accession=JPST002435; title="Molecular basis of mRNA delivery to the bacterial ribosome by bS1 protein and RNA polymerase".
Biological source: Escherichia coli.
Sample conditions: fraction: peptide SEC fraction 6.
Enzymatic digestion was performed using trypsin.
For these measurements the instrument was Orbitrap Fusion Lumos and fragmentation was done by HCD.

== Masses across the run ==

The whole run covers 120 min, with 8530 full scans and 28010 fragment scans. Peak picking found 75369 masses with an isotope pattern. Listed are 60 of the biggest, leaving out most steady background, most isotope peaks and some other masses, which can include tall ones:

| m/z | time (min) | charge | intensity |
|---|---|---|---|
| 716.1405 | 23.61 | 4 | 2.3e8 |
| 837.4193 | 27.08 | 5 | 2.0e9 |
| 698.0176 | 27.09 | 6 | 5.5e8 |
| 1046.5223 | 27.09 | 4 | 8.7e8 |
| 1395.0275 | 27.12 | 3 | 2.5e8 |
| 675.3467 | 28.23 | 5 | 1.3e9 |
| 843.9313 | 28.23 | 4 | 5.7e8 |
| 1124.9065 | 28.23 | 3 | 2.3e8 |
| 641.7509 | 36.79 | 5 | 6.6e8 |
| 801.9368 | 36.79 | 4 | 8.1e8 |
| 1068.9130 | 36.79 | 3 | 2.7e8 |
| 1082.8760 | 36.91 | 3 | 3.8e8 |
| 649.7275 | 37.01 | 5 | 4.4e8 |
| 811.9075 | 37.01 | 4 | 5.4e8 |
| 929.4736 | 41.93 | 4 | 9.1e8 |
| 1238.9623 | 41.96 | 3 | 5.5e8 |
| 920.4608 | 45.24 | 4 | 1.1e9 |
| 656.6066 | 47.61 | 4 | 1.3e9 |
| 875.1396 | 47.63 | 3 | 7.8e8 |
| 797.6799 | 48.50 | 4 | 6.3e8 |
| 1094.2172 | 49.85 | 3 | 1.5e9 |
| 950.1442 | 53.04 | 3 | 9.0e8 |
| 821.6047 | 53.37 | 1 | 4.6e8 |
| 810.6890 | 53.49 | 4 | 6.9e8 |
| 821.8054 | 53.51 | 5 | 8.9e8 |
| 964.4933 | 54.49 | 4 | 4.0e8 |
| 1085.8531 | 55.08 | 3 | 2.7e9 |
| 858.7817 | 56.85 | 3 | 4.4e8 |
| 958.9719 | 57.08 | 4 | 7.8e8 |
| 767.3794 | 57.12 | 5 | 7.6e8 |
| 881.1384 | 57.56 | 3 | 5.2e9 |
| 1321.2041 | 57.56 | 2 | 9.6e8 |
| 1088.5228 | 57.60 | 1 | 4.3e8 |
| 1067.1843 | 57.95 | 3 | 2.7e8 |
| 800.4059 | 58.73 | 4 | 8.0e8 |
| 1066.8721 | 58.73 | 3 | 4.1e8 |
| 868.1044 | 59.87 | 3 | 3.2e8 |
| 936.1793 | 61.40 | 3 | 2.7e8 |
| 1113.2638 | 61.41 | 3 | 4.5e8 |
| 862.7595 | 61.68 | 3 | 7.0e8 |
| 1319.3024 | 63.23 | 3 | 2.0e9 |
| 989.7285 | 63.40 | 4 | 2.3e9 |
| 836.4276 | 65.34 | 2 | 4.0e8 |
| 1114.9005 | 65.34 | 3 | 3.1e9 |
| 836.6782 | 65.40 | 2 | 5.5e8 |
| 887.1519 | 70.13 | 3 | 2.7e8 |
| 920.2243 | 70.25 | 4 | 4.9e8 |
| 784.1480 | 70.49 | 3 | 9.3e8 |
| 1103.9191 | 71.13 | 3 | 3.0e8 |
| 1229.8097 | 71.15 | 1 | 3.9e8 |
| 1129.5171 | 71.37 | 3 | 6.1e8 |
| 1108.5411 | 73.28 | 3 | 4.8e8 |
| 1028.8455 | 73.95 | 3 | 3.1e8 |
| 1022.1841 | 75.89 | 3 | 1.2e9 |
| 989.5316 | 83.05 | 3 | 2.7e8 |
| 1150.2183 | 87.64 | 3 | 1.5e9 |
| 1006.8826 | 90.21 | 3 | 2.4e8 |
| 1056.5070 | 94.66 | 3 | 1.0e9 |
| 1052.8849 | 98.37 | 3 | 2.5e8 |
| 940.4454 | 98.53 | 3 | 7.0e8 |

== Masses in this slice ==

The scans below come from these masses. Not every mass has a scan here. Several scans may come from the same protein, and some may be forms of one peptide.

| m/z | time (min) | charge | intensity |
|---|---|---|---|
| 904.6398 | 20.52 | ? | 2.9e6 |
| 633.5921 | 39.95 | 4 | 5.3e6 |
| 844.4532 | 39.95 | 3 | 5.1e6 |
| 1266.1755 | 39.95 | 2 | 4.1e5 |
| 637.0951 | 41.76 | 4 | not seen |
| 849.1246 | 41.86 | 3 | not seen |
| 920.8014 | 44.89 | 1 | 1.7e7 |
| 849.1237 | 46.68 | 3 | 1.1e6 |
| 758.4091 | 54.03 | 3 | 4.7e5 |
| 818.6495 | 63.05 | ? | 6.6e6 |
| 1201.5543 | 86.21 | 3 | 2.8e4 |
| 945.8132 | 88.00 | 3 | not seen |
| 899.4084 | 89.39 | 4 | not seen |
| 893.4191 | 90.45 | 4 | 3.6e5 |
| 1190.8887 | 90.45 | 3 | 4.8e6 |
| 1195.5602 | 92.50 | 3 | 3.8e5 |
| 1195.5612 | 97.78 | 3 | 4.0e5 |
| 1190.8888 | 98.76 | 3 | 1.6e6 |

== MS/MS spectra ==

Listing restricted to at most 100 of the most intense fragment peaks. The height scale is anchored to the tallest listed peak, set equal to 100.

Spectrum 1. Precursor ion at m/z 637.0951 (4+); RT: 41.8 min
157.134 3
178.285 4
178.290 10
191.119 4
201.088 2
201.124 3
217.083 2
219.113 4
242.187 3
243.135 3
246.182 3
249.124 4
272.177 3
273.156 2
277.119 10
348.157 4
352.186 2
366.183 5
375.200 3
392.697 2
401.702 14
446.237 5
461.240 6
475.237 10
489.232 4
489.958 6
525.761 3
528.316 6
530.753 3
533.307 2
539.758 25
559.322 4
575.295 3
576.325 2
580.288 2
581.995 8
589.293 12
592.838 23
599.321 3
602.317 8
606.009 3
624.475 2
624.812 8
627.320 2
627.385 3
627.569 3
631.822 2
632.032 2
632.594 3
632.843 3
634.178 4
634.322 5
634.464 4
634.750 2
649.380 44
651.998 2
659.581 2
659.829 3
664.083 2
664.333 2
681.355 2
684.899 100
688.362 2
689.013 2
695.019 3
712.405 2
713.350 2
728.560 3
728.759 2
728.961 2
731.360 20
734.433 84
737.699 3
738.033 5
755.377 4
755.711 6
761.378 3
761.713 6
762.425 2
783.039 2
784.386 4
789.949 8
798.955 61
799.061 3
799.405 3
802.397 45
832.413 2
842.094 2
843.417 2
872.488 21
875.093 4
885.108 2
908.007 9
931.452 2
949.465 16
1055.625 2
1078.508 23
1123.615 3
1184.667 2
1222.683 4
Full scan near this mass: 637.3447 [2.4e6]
Best hit: SGKSELEAFEVALENVRPTVE[Methyl]VK - 0.55; or SGKSELEAFEVALENVR[Methyl]PTVEVK - 0.30
Localization is not certain.
Fragment ions (first sequence): 684.899 is y12++, 734.433 is y13++, 798.955 is y14++, 802.397 is b8, 649.380 is y11++, 539.758 is b10++, 592.838 is y10++, 1078.508 is b10, 872.488 is y15++, 731.360 is b7, 949.465 is b9, 401.702 is b8++, 589.293 is b11++, 475.237 is b9++, 277.119 is internal FE, 908.007 is y16++, 581.995 is y15+++, 789.949 is y14-H2O++, 602.317 is b6, 624.812 is b12++, 489.958 is y13+++, 528.316 is y9++, 461.240 is a5, 366.183 is b7++, 784.386 is b8-H2O, 489.232 is b5, 191.119 is internal AF-CO, 219.113 is internal AF, 249.124 is internal FE-CO, 348.157 is internal EAF, 243.135 is internal EL, 246.182 is y2, 201.124 is internal TV, 530.753 is b10-H2O++, 632.843 is precursor-NH3++++, 632.594 is precursor-H2O++++, 392.697 is b8-H2O++, 201.088 is internal EA, 713.350 is b7-H2O, 217.083 is internal SE, 931.452 is b9-H2O, 681.355 is b13++, 1055.625 is y9, 273.156 is b3, 580.288 is b11-H2O++, 1184.667 is y10

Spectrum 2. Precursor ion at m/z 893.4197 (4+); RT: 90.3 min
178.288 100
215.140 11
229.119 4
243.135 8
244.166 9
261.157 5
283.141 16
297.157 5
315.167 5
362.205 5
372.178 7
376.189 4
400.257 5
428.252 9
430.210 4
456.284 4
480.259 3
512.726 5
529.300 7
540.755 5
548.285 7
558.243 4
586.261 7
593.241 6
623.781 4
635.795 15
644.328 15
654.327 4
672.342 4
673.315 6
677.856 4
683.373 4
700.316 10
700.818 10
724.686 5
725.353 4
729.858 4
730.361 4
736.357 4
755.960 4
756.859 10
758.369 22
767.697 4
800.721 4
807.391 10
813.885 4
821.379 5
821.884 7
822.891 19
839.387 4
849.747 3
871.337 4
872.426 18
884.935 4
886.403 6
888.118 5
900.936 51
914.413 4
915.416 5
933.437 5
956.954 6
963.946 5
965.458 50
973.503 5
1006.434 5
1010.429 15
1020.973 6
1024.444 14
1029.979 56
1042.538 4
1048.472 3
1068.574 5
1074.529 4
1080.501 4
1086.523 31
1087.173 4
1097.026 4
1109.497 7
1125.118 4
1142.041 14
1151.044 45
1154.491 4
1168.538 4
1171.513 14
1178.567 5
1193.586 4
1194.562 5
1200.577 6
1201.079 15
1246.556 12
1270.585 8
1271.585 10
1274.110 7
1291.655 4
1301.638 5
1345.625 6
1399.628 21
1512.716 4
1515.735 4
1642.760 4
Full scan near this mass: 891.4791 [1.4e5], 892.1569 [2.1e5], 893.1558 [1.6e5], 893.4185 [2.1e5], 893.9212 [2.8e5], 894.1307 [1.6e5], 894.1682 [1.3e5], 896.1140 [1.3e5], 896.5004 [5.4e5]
Best hit: VTNLTDYGC[Carbamidomethyl]FVEIEEGVEGLVHVSEMDWTNK - 0.99
Fragment ions: 1029.979 is y18++, 900.936 is y16++, 965.458 is y17++, 1151.044 is y20++, 1086.523 is y19++, 758.369 is y13++, 1399.628 is b12, 822.891 is y14++, 872.426 is y15++, 1201.079 is y21++ isotope, 644.328 is b6, 1010.429 is y8, 1024.444 is b9, 1171.513 is b10, 1142.041 is y20-H2O++, 1246.556 is y10, 215.140 is internal LT, 1271.585 is b11 isotope, 807.391 is b7, 428.252 is b4, 1270.585 is b11, 243.135 is internal EI, 548.285 is y4, 1274.110 is y22++, 1109.497 is y9, 372.178 is internal EIE, 529.300 is b5, 1200.577 is y21++, 1020.973 is y18-H2O++, 673.315 is y11++, 1345.625 is y11, 315.167 is b3, 362.205 is y3, 261.157 is y2, 724.686 is y19+++, 297.157 is b3-H2O, 1006.434 is b9-H2O, 400.257 is a4, 800.721 is y21+++, 1154.491 is b10-NH3, 730.361 is y12++ isotope, 1512.716 is b13, 1515.735 is y13, 813.885 is y14-H2O++, 729.858 is y12++, 623.781 is y10++, 767.697 is y20+++, 376.189 is internal FVE, 229.119 is internal VE, 1048.472 is y27+++, 849.747 is y22+++

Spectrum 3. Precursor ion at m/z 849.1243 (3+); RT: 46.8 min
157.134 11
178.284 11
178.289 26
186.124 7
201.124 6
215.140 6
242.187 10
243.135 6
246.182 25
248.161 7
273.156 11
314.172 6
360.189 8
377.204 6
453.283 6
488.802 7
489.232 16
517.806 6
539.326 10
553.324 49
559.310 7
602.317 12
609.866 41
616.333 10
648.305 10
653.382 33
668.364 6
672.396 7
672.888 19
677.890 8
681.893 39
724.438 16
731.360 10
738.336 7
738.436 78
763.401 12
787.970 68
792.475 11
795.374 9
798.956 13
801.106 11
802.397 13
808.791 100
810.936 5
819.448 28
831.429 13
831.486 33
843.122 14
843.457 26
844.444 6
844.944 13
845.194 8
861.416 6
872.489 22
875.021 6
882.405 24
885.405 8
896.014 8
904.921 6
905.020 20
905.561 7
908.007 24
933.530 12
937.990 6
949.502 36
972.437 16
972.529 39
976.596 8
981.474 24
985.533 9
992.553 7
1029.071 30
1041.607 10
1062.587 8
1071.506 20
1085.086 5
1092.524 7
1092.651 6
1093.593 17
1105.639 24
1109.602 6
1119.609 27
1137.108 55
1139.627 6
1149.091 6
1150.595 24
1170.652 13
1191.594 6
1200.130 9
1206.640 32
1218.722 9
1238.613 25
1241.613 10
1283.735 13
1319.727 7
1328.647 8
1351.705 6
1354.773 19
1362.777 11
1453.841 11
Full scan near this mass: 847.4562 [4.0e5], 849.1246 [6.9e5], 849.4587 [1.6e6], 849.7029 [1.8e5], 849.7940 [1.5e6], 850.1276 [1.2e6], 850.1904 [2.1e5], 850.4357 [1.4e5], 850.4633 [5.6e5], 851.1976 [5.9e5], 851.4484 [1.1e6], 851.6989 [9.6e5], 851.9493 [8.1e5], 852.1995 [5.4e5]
Best hit: SGKSELEAFE[Methyl]VALENVRPTVEVK - 0.90
Fragment ions: 1137.108 is y20++, 972.529 is y17++, 1029.071 is y18++, 843.457 is precursor-NH3+++, 246.182 is y2, 908.007 is y16++, 1150.595 is b21++, 872.489 is y15++, 1354.773 is y12, 1093.593 is y19++, 489.232 is b5, 843.122 is precursor-H2O+++, 802.397 is b8, 1283.735 is y11, 798.956 is y14++, 1170.652 is y10, 602.317 is b6, 801.106 is y21+++, 1453.841 is y13, 273.156 is b3, 731.360 is b7, 1041.607 is y9, 1200.130 is b22++, 360.189 is b4, 677.890 is y12++, 1092.524 is b10, 672.396 is y6, 314.172 is internal LEA, 1191.594 is b11, 1085.086 is y19-NH3++

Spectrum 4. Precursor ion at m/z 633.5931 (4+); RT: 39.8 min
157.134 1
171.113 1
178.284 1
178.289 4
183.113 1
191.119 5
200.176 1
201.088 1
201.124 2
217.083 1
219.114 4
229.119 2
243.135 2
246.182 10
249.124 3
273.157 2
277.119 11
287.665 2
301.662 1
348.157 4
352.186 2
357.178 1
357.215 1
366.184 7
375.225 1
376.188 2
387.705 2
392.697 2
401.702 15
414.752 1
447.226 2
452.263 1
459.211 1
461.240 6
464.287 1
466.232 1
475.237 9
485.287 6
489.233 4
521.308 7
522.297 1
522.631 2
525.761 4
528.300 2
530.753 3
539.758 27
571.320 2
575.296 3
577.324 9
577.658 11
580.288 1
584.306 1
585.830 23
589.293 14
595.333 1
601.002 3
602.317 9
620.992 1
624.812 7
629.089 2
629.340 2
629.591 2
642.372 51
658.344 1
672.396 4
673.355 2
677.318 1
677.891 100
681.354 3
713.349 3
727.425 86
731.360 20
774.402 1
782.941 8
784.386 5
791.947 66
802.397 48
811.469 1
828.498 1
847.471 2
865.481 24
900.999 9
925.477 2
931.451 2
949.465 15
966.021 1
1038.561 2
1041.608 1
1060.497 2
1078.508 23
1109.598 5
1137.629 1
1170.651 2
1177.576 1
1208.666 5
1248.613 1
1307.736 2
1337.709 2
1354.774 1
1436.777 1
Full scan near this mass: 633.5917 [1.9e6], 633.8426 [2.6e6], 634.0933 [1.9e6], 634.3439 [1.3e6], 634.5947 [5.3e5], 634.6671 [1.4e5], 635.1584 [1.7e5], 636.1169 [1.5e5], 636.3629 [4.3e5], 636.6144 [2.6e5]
Against scan 3, the neutral mass is about 14.01 Da lighter. The peaks in common include that scan's b7, b8, y2, y6, y9, y10, y12 and y12++. Shifted by that mass, divided by the ion's charge: that scan's b10 to 1078.508, b11 to 1177.576, y14++ to 791.947, y15++ to 865.481, y16++ to 900.999.
Best hit: SGKSELEAFEVALENVRPTVEVK - 0.99
Fragment ions: 677.891 is y12++, 727.425 is y13++, 791.947 is y14++, 642.372 is y11++, 802.397 is b8, 539.758 is b10++, 865.481 is y15++, 1078.508 is b10, 585.830 is y10++, 731.360 is b7, 949.465 is b9, 401.702 is b8++, 589.293 is b11++, 577.658 is y15+++ isotope, 277.119 is internal FE, 246.182 is y2, 475.237 is b9++, 577.324 is y15+++, 602.317 is b6, 900.999 is y16++, 782.941 is y14-H2O++, 366.184 is b7++, 624.812 is b12++, 521.308 is y9++, 461.240 is a5, 485.287 is y13+++, 784.386 is b8-H2O, 191.119 is internal AF-CO, 672.396 is y6, 489.233 is b5, 348.157 is internal EAF, 219.114 is internal AF, 249.124 is internal FE-CO, 601.002 is y16+++, 530.753 is b10-H2O++, 681.354 is b13++, 713.349 is b7-H2O, 273.157 is b3, 528.300 is y14+++, 392.697 is b8-H2O++, 229.119 is internal EV, 629.340 is precursor-NH3++++, 629.591 is precursor-NH3++++ isotope, 201.124 is internal TV, 1170.651 is y10, 243.135 is internal EL, 1060.497 is b10-H2O, 931.451 is b9-H2O, 376.188 is internal FEV, 447.226 is internal AFEV, 629.089 is precursor-H2O++++, 580.288 is b11-H2O++, 452.263 is y12+++, 357.178 is b7-H2O++, 459.211 is internal SELE, 1248.613 is b12, 811.469 is y7-NH3, 1041.608 is y9, 301.662 is b6++, 171.113 is internal VA, 466.232 is b9-H2O++, 414.752 is y7++, 828.498 is y7, 217.083 is internal SE, 201.088 is internal EA, 375.225 is y3, 464.287 is y8++, 774.402 is a8, 584.306 is b6-H2O, 1177.576 is b11, 1354.774 is y12, 357.215 is y3-H2O, 183.113 is internal TV-H2O

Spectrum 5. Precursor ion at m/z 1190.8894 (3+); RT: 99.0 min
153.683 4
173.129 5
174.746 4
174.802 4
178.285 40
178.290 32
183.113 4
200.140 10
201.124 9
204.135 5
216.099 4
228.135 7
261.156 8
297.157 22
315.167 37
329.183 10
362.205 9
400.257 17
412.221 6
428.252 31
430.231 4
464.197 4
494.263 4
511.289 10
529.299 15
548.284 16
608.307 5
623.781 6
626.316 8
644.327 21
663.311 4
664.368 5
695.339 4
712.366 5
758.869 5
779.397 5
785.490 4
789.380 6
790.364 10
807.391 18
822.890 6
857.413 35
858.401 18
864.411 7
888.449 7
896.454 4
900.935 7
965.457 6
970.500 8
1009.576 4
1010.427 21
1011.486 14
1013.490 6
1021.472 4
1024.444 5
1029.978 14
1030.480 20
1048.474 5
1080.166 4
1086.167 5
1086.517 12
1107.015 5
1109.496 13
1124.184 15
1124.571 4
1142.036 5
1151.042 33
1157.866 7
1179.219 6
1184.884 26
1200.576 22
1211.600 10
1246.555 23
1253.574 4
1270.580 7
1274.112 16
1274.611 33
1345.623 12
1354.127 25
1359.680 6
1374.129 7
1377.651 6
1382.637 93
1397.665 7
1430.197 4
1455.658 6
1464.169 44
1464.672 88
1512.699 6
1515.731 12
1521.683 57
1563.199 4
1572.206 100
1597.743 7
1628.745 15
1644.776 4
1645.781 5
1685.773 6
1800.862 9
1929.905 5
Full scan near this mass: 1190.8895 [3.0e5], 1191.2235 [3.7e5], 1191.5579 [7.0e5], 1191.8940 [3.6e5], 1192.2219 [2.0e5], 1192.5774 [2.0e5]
The same neutral mass as scan 2, at another charge, but 9 min later. Recurring here: that scan's y14++, y16++, y17++, y18++, y19++, y20++, y21++ and y22++.
Best hit: VTNLTDYGC[Carbamidomethyl]FVEIEEGVEGLVHVSEMDWTNK - 0.99
Fragment ions: 1572.206 is y27++, 1382.637 is y24++, 1464.672 is y25++ isotope, 1521.683 is y26++, 1464.169 is y25++, 315.167 is b3, 1274.611 is y22++ isotope, 1151.042 is y20++, 428.252 is b4, 1184.884 is precursor-H2O+++, 1354.127 is y23++, 1246.555 is y10, 1200.576 is y21++, 297.157 is b3-H2O, 1010.427 is y8, 644.327 is b6, 1030.480 is y18++ isotope, 807.391 is b7, 400.257 is a4, 548.284 is y4, 1274.112 is y22++, 1628.745 is y28++, 529.299 is b5, 1124.184 is y29+++, 1029.978 is y18++, 1109.496 is y9, 1515.731 is y13, 1345.623 is y11, 1086.517 is y19++, 329.183 is internal TNL, 511.289 is b5-H2O, 200.140 is internal NL-CO, 790.364 is b7-NH3, 1800.862 is y16, 362.205 is y3, 201.124 is b2, 261.156 is y2, 626.316 is b6-H2O, 900.935 is y16++, 1374.129 is y24-NH3++, 228.135 is internal NL, 1157.866 is y30+++, 1270.580 is b11, 864.411 is b8, 1685.773 is y29++, 623.781 is y10++, 822.890 is y14++, 1455.658 is y25-NH3++, 1512.699 is b13, 789.380 is b7-H2O, 965.457 is y17++, 1645.781 is y14 isotope, 173.129 is a2, 1929.905 is y17, 1142.036 is y20-H2O++, 779.397 is a7, 1086.167 is y28+++, 1024.444 is b9, 216.099 is internal TN, 464.197 is internal GC[Carbamidomethyl]FV, 663.311 is y5, 1563.199 is y27-H2O++, 1644.776 is y14, 1021.472 is y18-NH3++, 430.231 is internal TNLT, 183.113 is b2-H2O

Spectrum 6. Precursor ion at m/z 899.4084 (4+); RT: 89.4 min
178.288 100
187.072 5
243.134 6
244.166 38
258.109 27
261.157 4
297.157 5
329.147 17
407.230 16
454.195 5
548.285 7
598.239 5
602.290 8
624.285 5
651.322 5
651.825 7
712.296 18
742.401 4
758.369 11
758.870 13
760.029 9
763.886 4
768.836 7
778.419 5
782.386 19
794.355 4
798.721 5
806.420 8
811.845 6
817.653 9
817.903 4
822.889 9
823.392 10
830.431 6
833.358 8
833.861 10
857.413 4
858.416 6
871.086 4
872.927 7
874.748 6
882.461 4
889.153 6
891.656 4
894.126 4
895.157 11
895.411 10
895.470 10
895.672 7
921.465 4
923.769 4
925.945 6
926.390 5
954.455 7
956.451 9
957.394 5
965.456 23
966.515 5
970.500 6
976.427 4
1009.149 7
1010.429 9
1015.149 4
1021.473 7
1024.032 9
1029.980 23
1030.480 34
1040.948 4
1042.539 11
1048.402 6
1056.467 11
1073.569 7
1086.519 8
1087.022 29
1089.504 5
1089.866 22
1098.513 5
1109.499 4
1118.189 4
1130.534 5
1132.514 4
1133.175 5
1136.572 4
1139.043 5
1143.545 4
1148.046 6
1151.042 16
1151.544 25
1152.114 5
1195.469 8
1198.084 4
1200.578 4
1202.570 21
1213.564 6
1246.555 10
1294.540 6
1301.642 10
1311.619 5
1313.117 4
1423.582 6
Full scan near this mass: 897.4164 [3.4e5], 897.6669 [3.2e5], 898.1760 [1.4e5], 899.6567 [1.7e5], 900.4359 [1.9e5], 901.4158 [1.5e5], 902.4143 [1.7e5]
Against scan 2, the neutral mass is about 23.95 Da heavier. Recurring here: that scan's y10, y13++, y14++, y17++, y18++, y19++, y20++ and y21++. Shifted by that mass, divided by the ion's charge: that scan's b9 to 1048.402, b10 to 1195.469, b11 to 1294.540, b12 to 1423.582, y27+++ to 1056.467.
Best hit: VTNLTDYGC[Carbamidomethyl]FVEIEEGVEGLVHVSEMDWTNK + an aluminium ion in place of three protons (+23.958 Da) (site open) - 0.90
Fragment ions: 1030.480 is y18++ isotope, 1151.544 is y20++ isotope, 1029.980 is y18++, 965.456 is y17++, 1151.042 is y20++, 758.870 is y13++ isotope, 1056.467 is y27+++, 758.369 is y13++, 895.157 is precursor-NH3++++, 895.411 is precursor-NH3++++ isotope, 823.392 is y14++ isotope, 1246.555 is y10, 1010.429 is y8, 956.451 is y17-H2O++, 822.889 is y14++, 1086.519 is y19++, 1195.469 is b10, 548.285 is y4, 1021.473 is y18-NH3++, 1294.540 is b11, 1423.582 is b12, 1048.402 is b9, 297.157 is b3-H2O, 1200.578 is y21++, 261.157 is y2, 1109.499 is y9, 794.355 is y6

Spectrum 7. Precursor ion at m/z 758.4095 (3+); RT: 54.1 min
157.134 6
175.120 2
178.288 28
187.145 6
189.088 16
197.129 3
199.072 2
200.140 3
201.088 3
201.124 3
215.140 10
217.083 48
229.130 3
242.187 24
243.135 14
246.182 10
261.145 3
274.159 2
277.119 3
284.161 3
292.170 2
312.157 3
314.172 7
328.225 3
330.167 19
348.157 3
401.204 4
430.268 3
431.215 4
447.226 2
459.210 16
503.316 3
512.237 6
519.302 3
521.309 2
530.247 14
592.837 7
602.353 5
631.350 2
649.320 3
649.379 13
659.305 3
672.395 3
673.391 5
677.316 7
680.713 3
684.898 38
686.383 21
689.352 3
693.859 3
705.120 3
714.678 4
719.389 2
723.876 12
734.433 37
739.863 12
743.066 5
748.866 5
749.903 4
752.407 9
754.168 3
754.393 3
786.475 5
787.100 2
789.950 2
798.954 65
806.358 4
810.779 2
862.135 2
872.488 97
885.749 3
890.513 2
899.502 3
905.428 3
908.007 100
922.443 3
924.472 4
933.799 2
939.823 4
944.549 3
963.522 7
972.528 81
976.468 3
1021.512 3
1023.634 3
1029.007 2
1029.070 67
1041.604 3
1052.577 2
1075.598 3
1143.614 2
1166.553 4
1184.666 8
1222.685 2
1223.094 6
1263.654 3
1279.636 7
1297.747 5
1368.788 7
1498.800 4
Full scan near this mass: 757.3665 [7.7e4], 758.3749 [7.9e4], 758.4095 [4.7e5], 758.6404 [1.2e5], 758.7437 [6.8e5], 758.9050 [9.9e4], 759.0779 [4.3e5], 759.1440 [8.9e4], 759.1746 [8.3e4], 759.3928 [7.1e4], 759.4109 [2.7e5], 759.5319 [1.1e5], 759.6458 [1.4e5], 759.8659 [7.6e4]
Relative to scan 3, the neutral mass is about 272.14 Da lighter. The peaks in common include scan 3's y2, y6, y9, y14++, y15++, y16++, y17++ and y18++. Shifted by that mass: scan 3's b5 to 217.083 (b2 here), b6 to 330.167 (b3 here), b7 to 459.210 (b4 here), b8 to 530.247 (b5 here).
Best hit: SELEAFEVALE[Methyl]NVRPTVEVK - 0.90
Fragment ions: 908.007 is y16++, 872.488 is y15++, 972.528 is y17++, 1029.070 is y18++, 798.954 is y14++, 217.083 is b2, 684.898 is y12++, 734.433 is y13++, 686.383 is y18+++, 330.167 is b3, 459.210 is b4, 189.088 is a2, 530.247 is b5, 243.135 is internal EL, 649.379 is y11++, 215.140 is internal EL-CO, 246.182 is y2, 752.407 is precursor-H2O+++, 1184.666 is y10, 592.837 is y10++, 677.316 is b6, 1368.788 is y12, 963.522 is y17-H2O++, 314.172 is internal LEA, 512.237 is b5-H2O, 1297.747 is y11, 431.215 is a4, 806.358 is b7, 348.157 is internal EAF, 201.124 is internal TV, 1041.604 is y9, 905.428 is b8, 659.305 is b6-H2O, 976.468 is b9, 672.395 is y6, 277.119 is internal FE, 201.088 is internal EA, 649.320 is a6, 312.157 is b3-H2O, 899.502 is y16-NH3++, 447.226 is internal AFEV, 521.309 is y9++, 789.950 is y14-H2O++, 199.072 is b2-H2O

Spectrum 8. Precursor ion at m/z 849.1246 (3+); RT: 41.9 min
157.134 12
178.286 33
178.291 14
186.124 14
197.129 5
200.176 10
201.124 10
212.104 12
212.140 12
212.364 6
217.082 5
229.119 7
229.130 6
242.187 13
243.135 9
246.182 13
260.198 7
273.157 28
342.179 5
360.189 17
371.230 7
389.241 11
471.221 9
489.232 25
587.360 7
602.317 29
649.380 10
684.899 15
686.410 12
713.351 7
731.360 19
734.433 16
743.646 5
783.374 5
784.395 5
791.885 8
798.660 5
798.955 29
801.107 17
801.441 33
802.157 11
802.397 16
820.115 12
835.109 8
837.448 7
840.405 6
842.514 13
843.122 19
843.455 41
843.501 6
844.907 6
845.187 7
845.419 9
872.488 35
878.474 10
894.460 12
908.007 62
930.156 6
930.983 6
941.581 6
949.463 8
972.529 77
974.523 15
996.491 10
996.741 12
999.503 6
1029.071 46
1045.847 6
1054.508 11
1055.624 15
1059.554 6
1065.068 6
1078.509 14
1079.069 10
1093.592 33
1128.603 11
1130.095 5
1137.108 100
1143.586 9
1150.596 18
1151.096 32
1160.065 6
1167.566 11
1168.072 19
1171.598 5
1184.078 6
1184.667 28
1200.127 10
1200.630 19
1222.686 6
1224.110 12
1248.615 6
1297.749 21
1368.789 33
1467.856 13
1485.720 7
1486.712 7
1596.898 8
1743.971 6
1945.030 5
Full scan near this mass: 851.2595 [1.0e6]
The same precursor as scan 3, but 5 min earlier. A modification may sit on another residue here, which would move the fragments between the two sites. The peaks in common include scan 3's y14++, y15++, y16++, y17++, y18++, y19++, y20++ and y21+++.
Best hit: SGKSELEAFEVALENVRPTVE[Methyl]VK - 0.85
Fragment ions: 1137.108 is y20++, 972.529 is y17++, 908.007 is y16++, 1029.071 is y18++, 843.455 is precursor-NH3+++, 872.488 is y15++, 801.441 is y21+++ isotope, 1368.789 is y12, 1093.592 is y19++, 1151.096 is b21++ isotope, 602.317 is b6, 798.955 is y14++, 273.157 is b3, 1184.667 is y10, 489.232 is b5, 1297.749 is y11, 843.122 is precursor-H2O+++, 1200.630 is b22++ isotope, 731.360 is b7, 1150.596 is b21++, 801.107 is y21+++, 360.189 is b4, 802.397 is b8, 734.433 is y13++, 684.899 is y12++, 1055.624 is y9, 186.124 is internal GK, 1078.509 is b10, 1467.856 is y13, 842.514 is y7, 246.182 is y2, 820.115 is y22+++, 686.410 is y6, 1128.603 is y20-NH3++, 389.241 is y3, 1079.069 is b20++, 201.124 is internal TV, 1200.127 is b22++, 649.380 is y11++, 471.221 is b5-H2O, 243.135 is internal EL, 1596.898 is y14, 949.463 is b9, 229.119 is internal EV, 371.230 is y3-H2O, 713.351 is b7-H2O, 1743.971 is y15, 1248.615 is b12, 941.581 is y8, 342.179 is b4-H2O, 217.082 is internal SE

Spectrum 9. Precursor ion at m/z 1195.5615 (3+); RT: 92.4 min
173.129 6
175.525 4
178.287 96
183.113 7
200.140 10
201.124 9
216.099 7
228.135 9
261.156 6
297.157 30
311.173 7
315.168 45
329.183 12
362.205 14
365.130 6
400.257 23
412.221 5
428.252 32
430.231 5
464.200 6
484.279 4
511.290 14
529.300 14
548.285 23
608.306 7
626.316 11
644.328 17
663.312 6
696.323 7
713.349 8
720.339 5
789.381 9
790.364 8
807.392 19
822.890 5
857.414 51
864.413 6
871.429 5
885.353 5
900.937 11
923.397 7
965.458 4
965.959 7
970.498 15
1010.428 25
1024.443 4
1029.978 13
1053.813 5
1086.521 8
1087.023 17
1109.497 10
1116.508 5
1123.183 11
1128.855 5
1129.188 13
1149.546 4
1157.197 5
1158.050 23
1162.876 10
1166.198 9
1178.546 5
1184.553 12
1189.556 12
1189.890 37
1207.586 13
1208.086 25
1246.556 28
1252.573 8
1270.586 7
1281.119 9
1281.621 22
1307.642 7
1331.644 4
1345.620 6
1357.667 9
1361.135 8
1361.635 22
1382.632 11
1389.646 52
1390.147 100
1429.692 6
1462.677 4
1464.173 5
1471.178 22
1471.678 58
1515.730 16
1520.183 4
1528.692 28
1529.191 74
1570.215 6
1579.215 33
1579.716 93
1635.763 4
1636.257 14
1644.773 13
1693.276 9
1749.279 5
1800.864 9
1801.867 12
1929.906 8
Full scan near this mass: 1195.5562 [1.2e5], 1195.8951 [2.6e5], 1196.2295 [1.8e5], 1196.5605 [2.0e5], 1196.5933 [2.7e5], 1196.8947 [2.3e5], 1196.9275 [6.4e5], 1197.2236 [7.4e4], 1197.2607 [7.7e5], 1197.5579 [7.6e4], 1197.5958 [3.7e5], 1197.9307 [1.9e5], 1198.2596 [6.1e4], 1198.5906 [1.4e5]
Against scan 2, this peptide measures about 14.01 Da heavier. Shared peaks include that scan's y10, y11, y13, y14++, y16++, y17++, y18++ and y19++. Shifted by that mass, divided by the ion's charge: that scan's y20++ to 1158.050, y21++ to 1207.586, y22++ to 1281.119.
Best hit: VTNLTDYGC[Carbamidomethyl]FVE[Methyl]IEEGVEGLVHVSEMDWTNK - 0.90
Fragment ions: 1390.147 is y24++ isotope, 1579.716 is y27++ isotope, 1529.191 is y26++ isotope, 1471.678 is y25++ isotope, 1389.646 is y24++, 315.168 is b3, 1189.890 is precursor-NH3+++, 1579.215 is y27++, 428.252 is b4, 297.157 is b3-H2O, 1246.556 is y10, 1528.692 is y26++, 1010.428 is y8, 1208.086 is y21++ isotope, 548.285 is y4, 400.257 is a4, 1158.050 is y20++, 1281.621 is y22++ isotope, 1471.178 is y25++, 1361.635 is y23++ isotope, 807.392 is b7, 1087.023 is y19++ isotope, 644.328 is b6, 1515.730 is y13, 362.205 is y3, 511.290 is b5-H2O, 529.300 is b5, 1636.257 is y28++ isotope, 1644.773 is y14, 1129.188 is y29+++ isotope, 1029.978 is y18++, 1207.586 is y21++, 1801.867 is y16 isotope, 329.183 is internal TNL, 1189.556 is precursor-H2O+++, 626.316 is b6-H2O, 900.937 is y16++, 200.140 is internal NL-CO, 1109.497 is y9, 1281.119 is y22++, 789.381 is b7-H2O, 201.124 is b2, 1800.864 is y16, 228.135 is internal NL, 1252.573 is b11-H2O, 1361.135 is y23++, 1929.906 is y17, 1086.521 is y19++, 790.364 is b7-NH3, 183.113 is b2-H2O, 216.099 is internal TN, 1270.586 is b11, 965.959 is y17++ isotope, 923.397 is y7, 311.173 is internal TNL-H2O, 261.156 is y2, 864.413 is b8, 663.312 is y5, 1345.620 is y11, 1570.215 is y27-H2O++, 464.200 is internal GC[Carbamidomethyl]FV, 173.129 is a2, 365.130 is internal GC[Carbamidomethyl]F, 822.890 is y14++, 430.231 is internal TNLT, 1128.855 is y29+++, 1024.443 is b9, 1635.763 is y28++, 1149.546 is y20-NH3++, 965.458 is y17++, 1520.183 is y26-NH3++, 1331.644 is b24++, 1462.677 is y25-NH3++

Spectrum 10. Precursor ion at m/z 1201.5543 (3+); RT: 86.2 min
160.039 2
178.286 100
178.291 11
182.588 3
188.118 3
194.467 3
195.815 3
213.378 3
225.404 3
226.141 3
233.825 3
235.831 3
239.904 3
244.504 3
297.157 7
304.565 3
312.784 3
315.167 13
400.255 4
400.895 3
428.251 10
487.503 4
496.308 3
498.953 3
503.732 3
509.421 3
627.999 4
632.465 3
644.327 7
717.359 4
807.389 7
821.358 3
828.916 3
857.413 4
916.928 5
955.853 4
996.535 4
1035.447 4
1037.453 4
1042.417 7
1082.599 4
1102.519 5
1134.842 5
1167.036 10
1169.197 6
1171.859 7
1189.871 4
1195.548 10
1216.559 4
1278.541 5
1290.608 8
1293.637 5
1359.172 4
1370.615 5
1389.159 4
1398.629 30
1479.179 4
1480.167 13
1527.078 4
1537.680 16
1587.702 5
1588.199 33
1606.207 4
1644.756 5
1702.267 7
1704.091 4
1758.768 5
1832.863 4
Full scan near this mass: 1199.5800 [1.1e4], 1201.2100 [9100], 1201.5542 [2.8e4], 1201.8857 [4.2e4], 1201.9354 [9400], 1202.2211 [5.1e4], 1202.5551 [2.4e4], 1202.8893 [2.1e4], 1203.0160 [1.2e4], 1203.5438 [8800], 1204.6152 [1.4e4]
Best hit: VTNLTDYGC[Carbamidomethyl]FVEIEEGVEGLVHVSEM[Oxidation]DW[Oxidation]TNK - 0.35
Fragment ions: 1588.199 is y27++, 1398.629 is y24++, 1537.680 is y26++, 315.167 is b3, 1480.167 is y25++, 1167.036 is y20++, 428.251 is b4, 1195.548 is precursor-H2O+++, 644.327 is b6, 297.157 is b3-H2O, 1042.417 is y8, 807.389 is b7, 1134.842 is y29+++, 1278.541 is y10, 1644.756 is y28++, 1102.519 is y19++, 916.928 is y16++, 1389.159 is b25++, 1216.559 is y21++, 1832.863 is y16, 400.255 is a4, 1037.453 is y18-NH3++

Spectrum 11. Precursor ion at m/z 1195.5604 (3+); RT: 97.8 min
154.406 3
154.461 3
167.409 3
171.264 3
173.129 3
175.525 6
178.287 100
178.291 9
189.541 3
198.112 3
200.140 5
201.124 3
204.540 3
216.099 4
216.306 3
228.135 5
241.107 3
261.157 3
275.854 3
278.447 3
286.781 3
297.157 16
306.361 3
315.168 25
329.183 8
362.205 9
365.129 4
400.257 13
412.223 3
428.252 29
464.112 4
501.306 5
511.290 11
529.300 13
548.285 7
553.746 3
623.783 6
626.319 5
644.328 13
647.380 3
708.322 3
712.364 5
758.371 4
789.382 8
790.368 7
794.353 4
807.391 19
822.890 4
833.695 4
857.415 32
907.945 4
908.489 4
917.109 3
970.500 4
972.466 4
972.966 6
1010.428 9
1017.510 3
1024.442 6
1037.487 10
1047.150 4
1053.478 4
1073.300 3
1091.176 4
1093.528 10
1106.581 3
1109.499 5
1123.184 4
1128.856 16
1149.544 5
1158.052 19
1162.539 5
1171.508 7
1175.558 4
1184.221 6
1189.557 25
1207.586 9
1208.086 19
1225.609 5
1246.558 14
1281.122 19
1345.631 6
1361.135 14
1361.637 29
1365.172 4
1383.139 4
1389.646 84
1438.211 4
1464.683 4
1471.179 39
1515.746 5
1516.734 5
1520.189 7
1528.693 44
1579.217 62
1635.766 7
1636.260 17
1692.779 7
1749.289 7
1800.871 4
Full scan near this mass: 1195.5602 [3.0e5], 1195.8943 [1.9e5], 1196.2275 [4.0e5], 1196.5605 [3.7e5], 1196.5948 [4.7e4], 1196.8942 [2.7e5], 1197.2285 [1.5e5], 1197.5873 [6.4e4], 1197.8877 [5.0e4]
The same precursor as scan 9, but 5 min later. A modification may sit on another residue here, which would move the fragments between the two sites. Shared peaks include that scan's y22++, y23++, y24++, y25++, y26++, y27++, y28++ and y29+++.
Best hit: VTNLTDYGC[Carbamidomethyl]FVEIEE[Methyl]GVEGLVHVSEMDWTNK - 0.70; or VTNLTDYGC[Carbamidomethyl]FVEIE[Methyl]EGVEGLVHVSEMDWTNK - 0.05; or VTNLTDYGC[Carbamidomethyl]FVEIEEGVE[Methyl]GLVHVSEMDWTNK - 0.05
Localization is not certain.
Fragment ions (first sequence): 1389.646 is y24++, 1579.217 is y27++, 1528.693 is y26++, 1471.179 is y25++, 428.252 is b4, 1361.637 is y23++ isotope, 1189.557 is precursor-H2O+++, 315.168 is b3, 1158.052 is y20++, 807.391 is b7, 1281.122 is y22++, 1208.086 is y21++ isotope, 1636.260 is y28++ isotope, 1128.856 is y29+++, 297.157 is b3-H2O, 1246.558 is y10, 1361.135 is y23++, 529.300 is b5, 644.328 is b6, 400.257 is a4, 511.290 is b5-H2O, 1093.528 is y19++, 362.205 is y3, 1010.428 is y8, 1207.586 is y21++, 789.382 is b7-H2O, 329.183 is internal TNL, 790.368 is b7-NH3, 1635.766 is y28++, 1520.189 is y26-NH3++, 548.285 is y4, 1692.779 is y29++, 1171.508 is b10, 972.966 is y17++ isotope, 1024.442 is b9, 623.783 is y10++, 1345.631 is y11, 228.135 is internal NL, 626.319 is b6-H2O, 1109.499 is y9, 1162.539 is y30+++, 1149.544 is y20-NH3++, 501.306 is a5, 200.140 is internal NL-CO, 1800.871 is y16, 822.890 is y14++, 216.099 is internal TN, 972.466 is y17++, 758.371 is y13++, 794.353 is y6, 365.129 is internal GC[Carbamidomethyl]F, 173.129 is a2, 201.124 is b2, 261.157 is y2

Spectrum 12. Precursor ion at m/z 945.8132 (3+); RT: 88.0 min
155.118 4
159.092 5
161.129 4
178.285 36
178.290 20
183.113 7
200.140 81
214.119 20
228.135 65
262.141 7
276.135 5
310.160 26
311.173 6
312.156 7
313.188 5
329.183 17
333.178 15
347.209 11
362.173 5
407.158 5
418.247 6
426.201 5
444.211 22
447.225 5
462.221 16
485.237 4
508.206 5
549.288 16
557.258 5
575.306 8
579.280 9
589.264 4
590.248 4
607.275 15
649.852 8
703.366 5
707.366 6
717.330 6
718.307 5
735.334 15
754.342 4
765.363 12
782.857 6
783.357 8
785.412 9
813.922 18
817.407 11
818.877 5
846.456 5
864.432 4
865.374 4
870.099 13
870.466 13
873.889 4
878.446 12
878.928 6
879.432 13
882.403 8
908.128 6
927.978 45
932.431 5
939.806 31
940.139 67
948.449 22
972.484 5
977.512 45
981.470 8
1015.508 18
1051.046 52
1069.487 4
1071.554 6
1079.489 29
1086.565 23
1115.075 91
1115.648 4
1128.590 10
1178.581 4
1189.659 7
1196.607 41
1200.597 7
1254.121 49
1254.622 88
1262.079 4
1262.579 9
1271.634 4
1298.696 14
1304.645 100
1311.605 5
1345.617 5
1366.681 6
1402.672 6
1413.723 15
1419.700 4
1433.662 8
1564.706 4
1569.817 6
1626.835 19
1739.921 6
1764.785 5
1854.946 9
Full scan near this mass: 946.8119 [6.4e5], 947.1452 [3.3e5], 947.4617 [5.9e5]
Best hit: unknown

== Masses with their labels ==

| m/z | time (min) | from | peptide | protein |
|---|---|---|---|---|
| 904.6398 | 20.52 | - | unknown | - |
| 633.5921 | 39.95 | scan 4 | SGKSELEAFEVALENVRPTVEVK | rpsG |
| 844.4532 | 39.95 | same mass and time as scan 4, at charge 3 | SGKSELEAFEVALENVRPTVEVK | rpsG |
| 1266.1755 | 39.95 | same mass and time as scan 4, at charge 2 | SGKSELEAFEVALENVRPTVEVK | rpsG |
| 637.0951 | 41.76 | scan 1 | SGKSELEAFEVALENVRPTVE[Methyl]VK (site uncertain) | rpsG |
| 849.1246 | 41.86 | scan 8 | SGKSELEAFEVALENVRPTVE[Methyl]VK | rpsG |
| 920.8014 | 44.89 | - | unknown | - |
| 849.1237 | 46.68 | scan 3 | SGKSELEAFE[Methyl]VALENVRPTVEVK | rpsG |
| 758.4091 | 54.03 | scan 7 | SELEAFEVALE[Methyl]NVRPTVEVK | rpsG |
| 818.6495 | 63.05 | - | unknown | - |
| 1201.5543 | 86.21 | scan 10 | VTNLTDYGC[Carbamidomethyl]FVEIEEGVEGLVHVSEM[Oxidation]DW[Oxidation]TNK (only a guess) | rpsA, if the peptide is right |
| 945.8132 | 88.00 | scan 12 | unknown | - |
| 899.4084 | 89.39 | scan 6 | VTNLTDYGC[Carbamidomethyl]FVEIEEGVEGLVHVSEMDWTNK, carrying an aluminium ion in place of three protons (+23.958 Da) at an undetermined site | rpsA |
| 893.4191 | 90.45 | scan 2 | VTNLTDYGC[Carbamidomethyl]FVEIEEGVEGLVHVSEMDWTNK | rpsA |
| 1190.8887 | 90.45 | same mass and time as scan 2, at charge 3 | VTNLTDYGC[Carbamidomethyl]FVEIEEGVEGLVHVSEMDWTNK | rpsA |
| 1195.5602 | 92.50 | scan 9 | VTNLTDYGC[Carbamidomethyl]FVE[Methyl]IEEGVEGLVHVSEMDWTNK | rpsA |
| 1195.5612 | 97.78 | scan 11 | VTNLTDYGC[Carbamidomethyl]FVEIEE[Methyl]GVEGLVHVSEMDWTNK (site uncertain) | rpsA |
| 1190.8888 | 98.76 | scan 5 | VTNLTDYGC[Carbamidomethyl]FVEIEEGVEGLVHVSEMDWTNK | rpsA |

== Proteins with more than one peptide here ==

- Scans 1, 3, 4, 7 and 8: 2 peptides of Small ribosomal subunit protein uS7 (rpsG, P66607). These scans cover residues 54-76 of its 156 residues.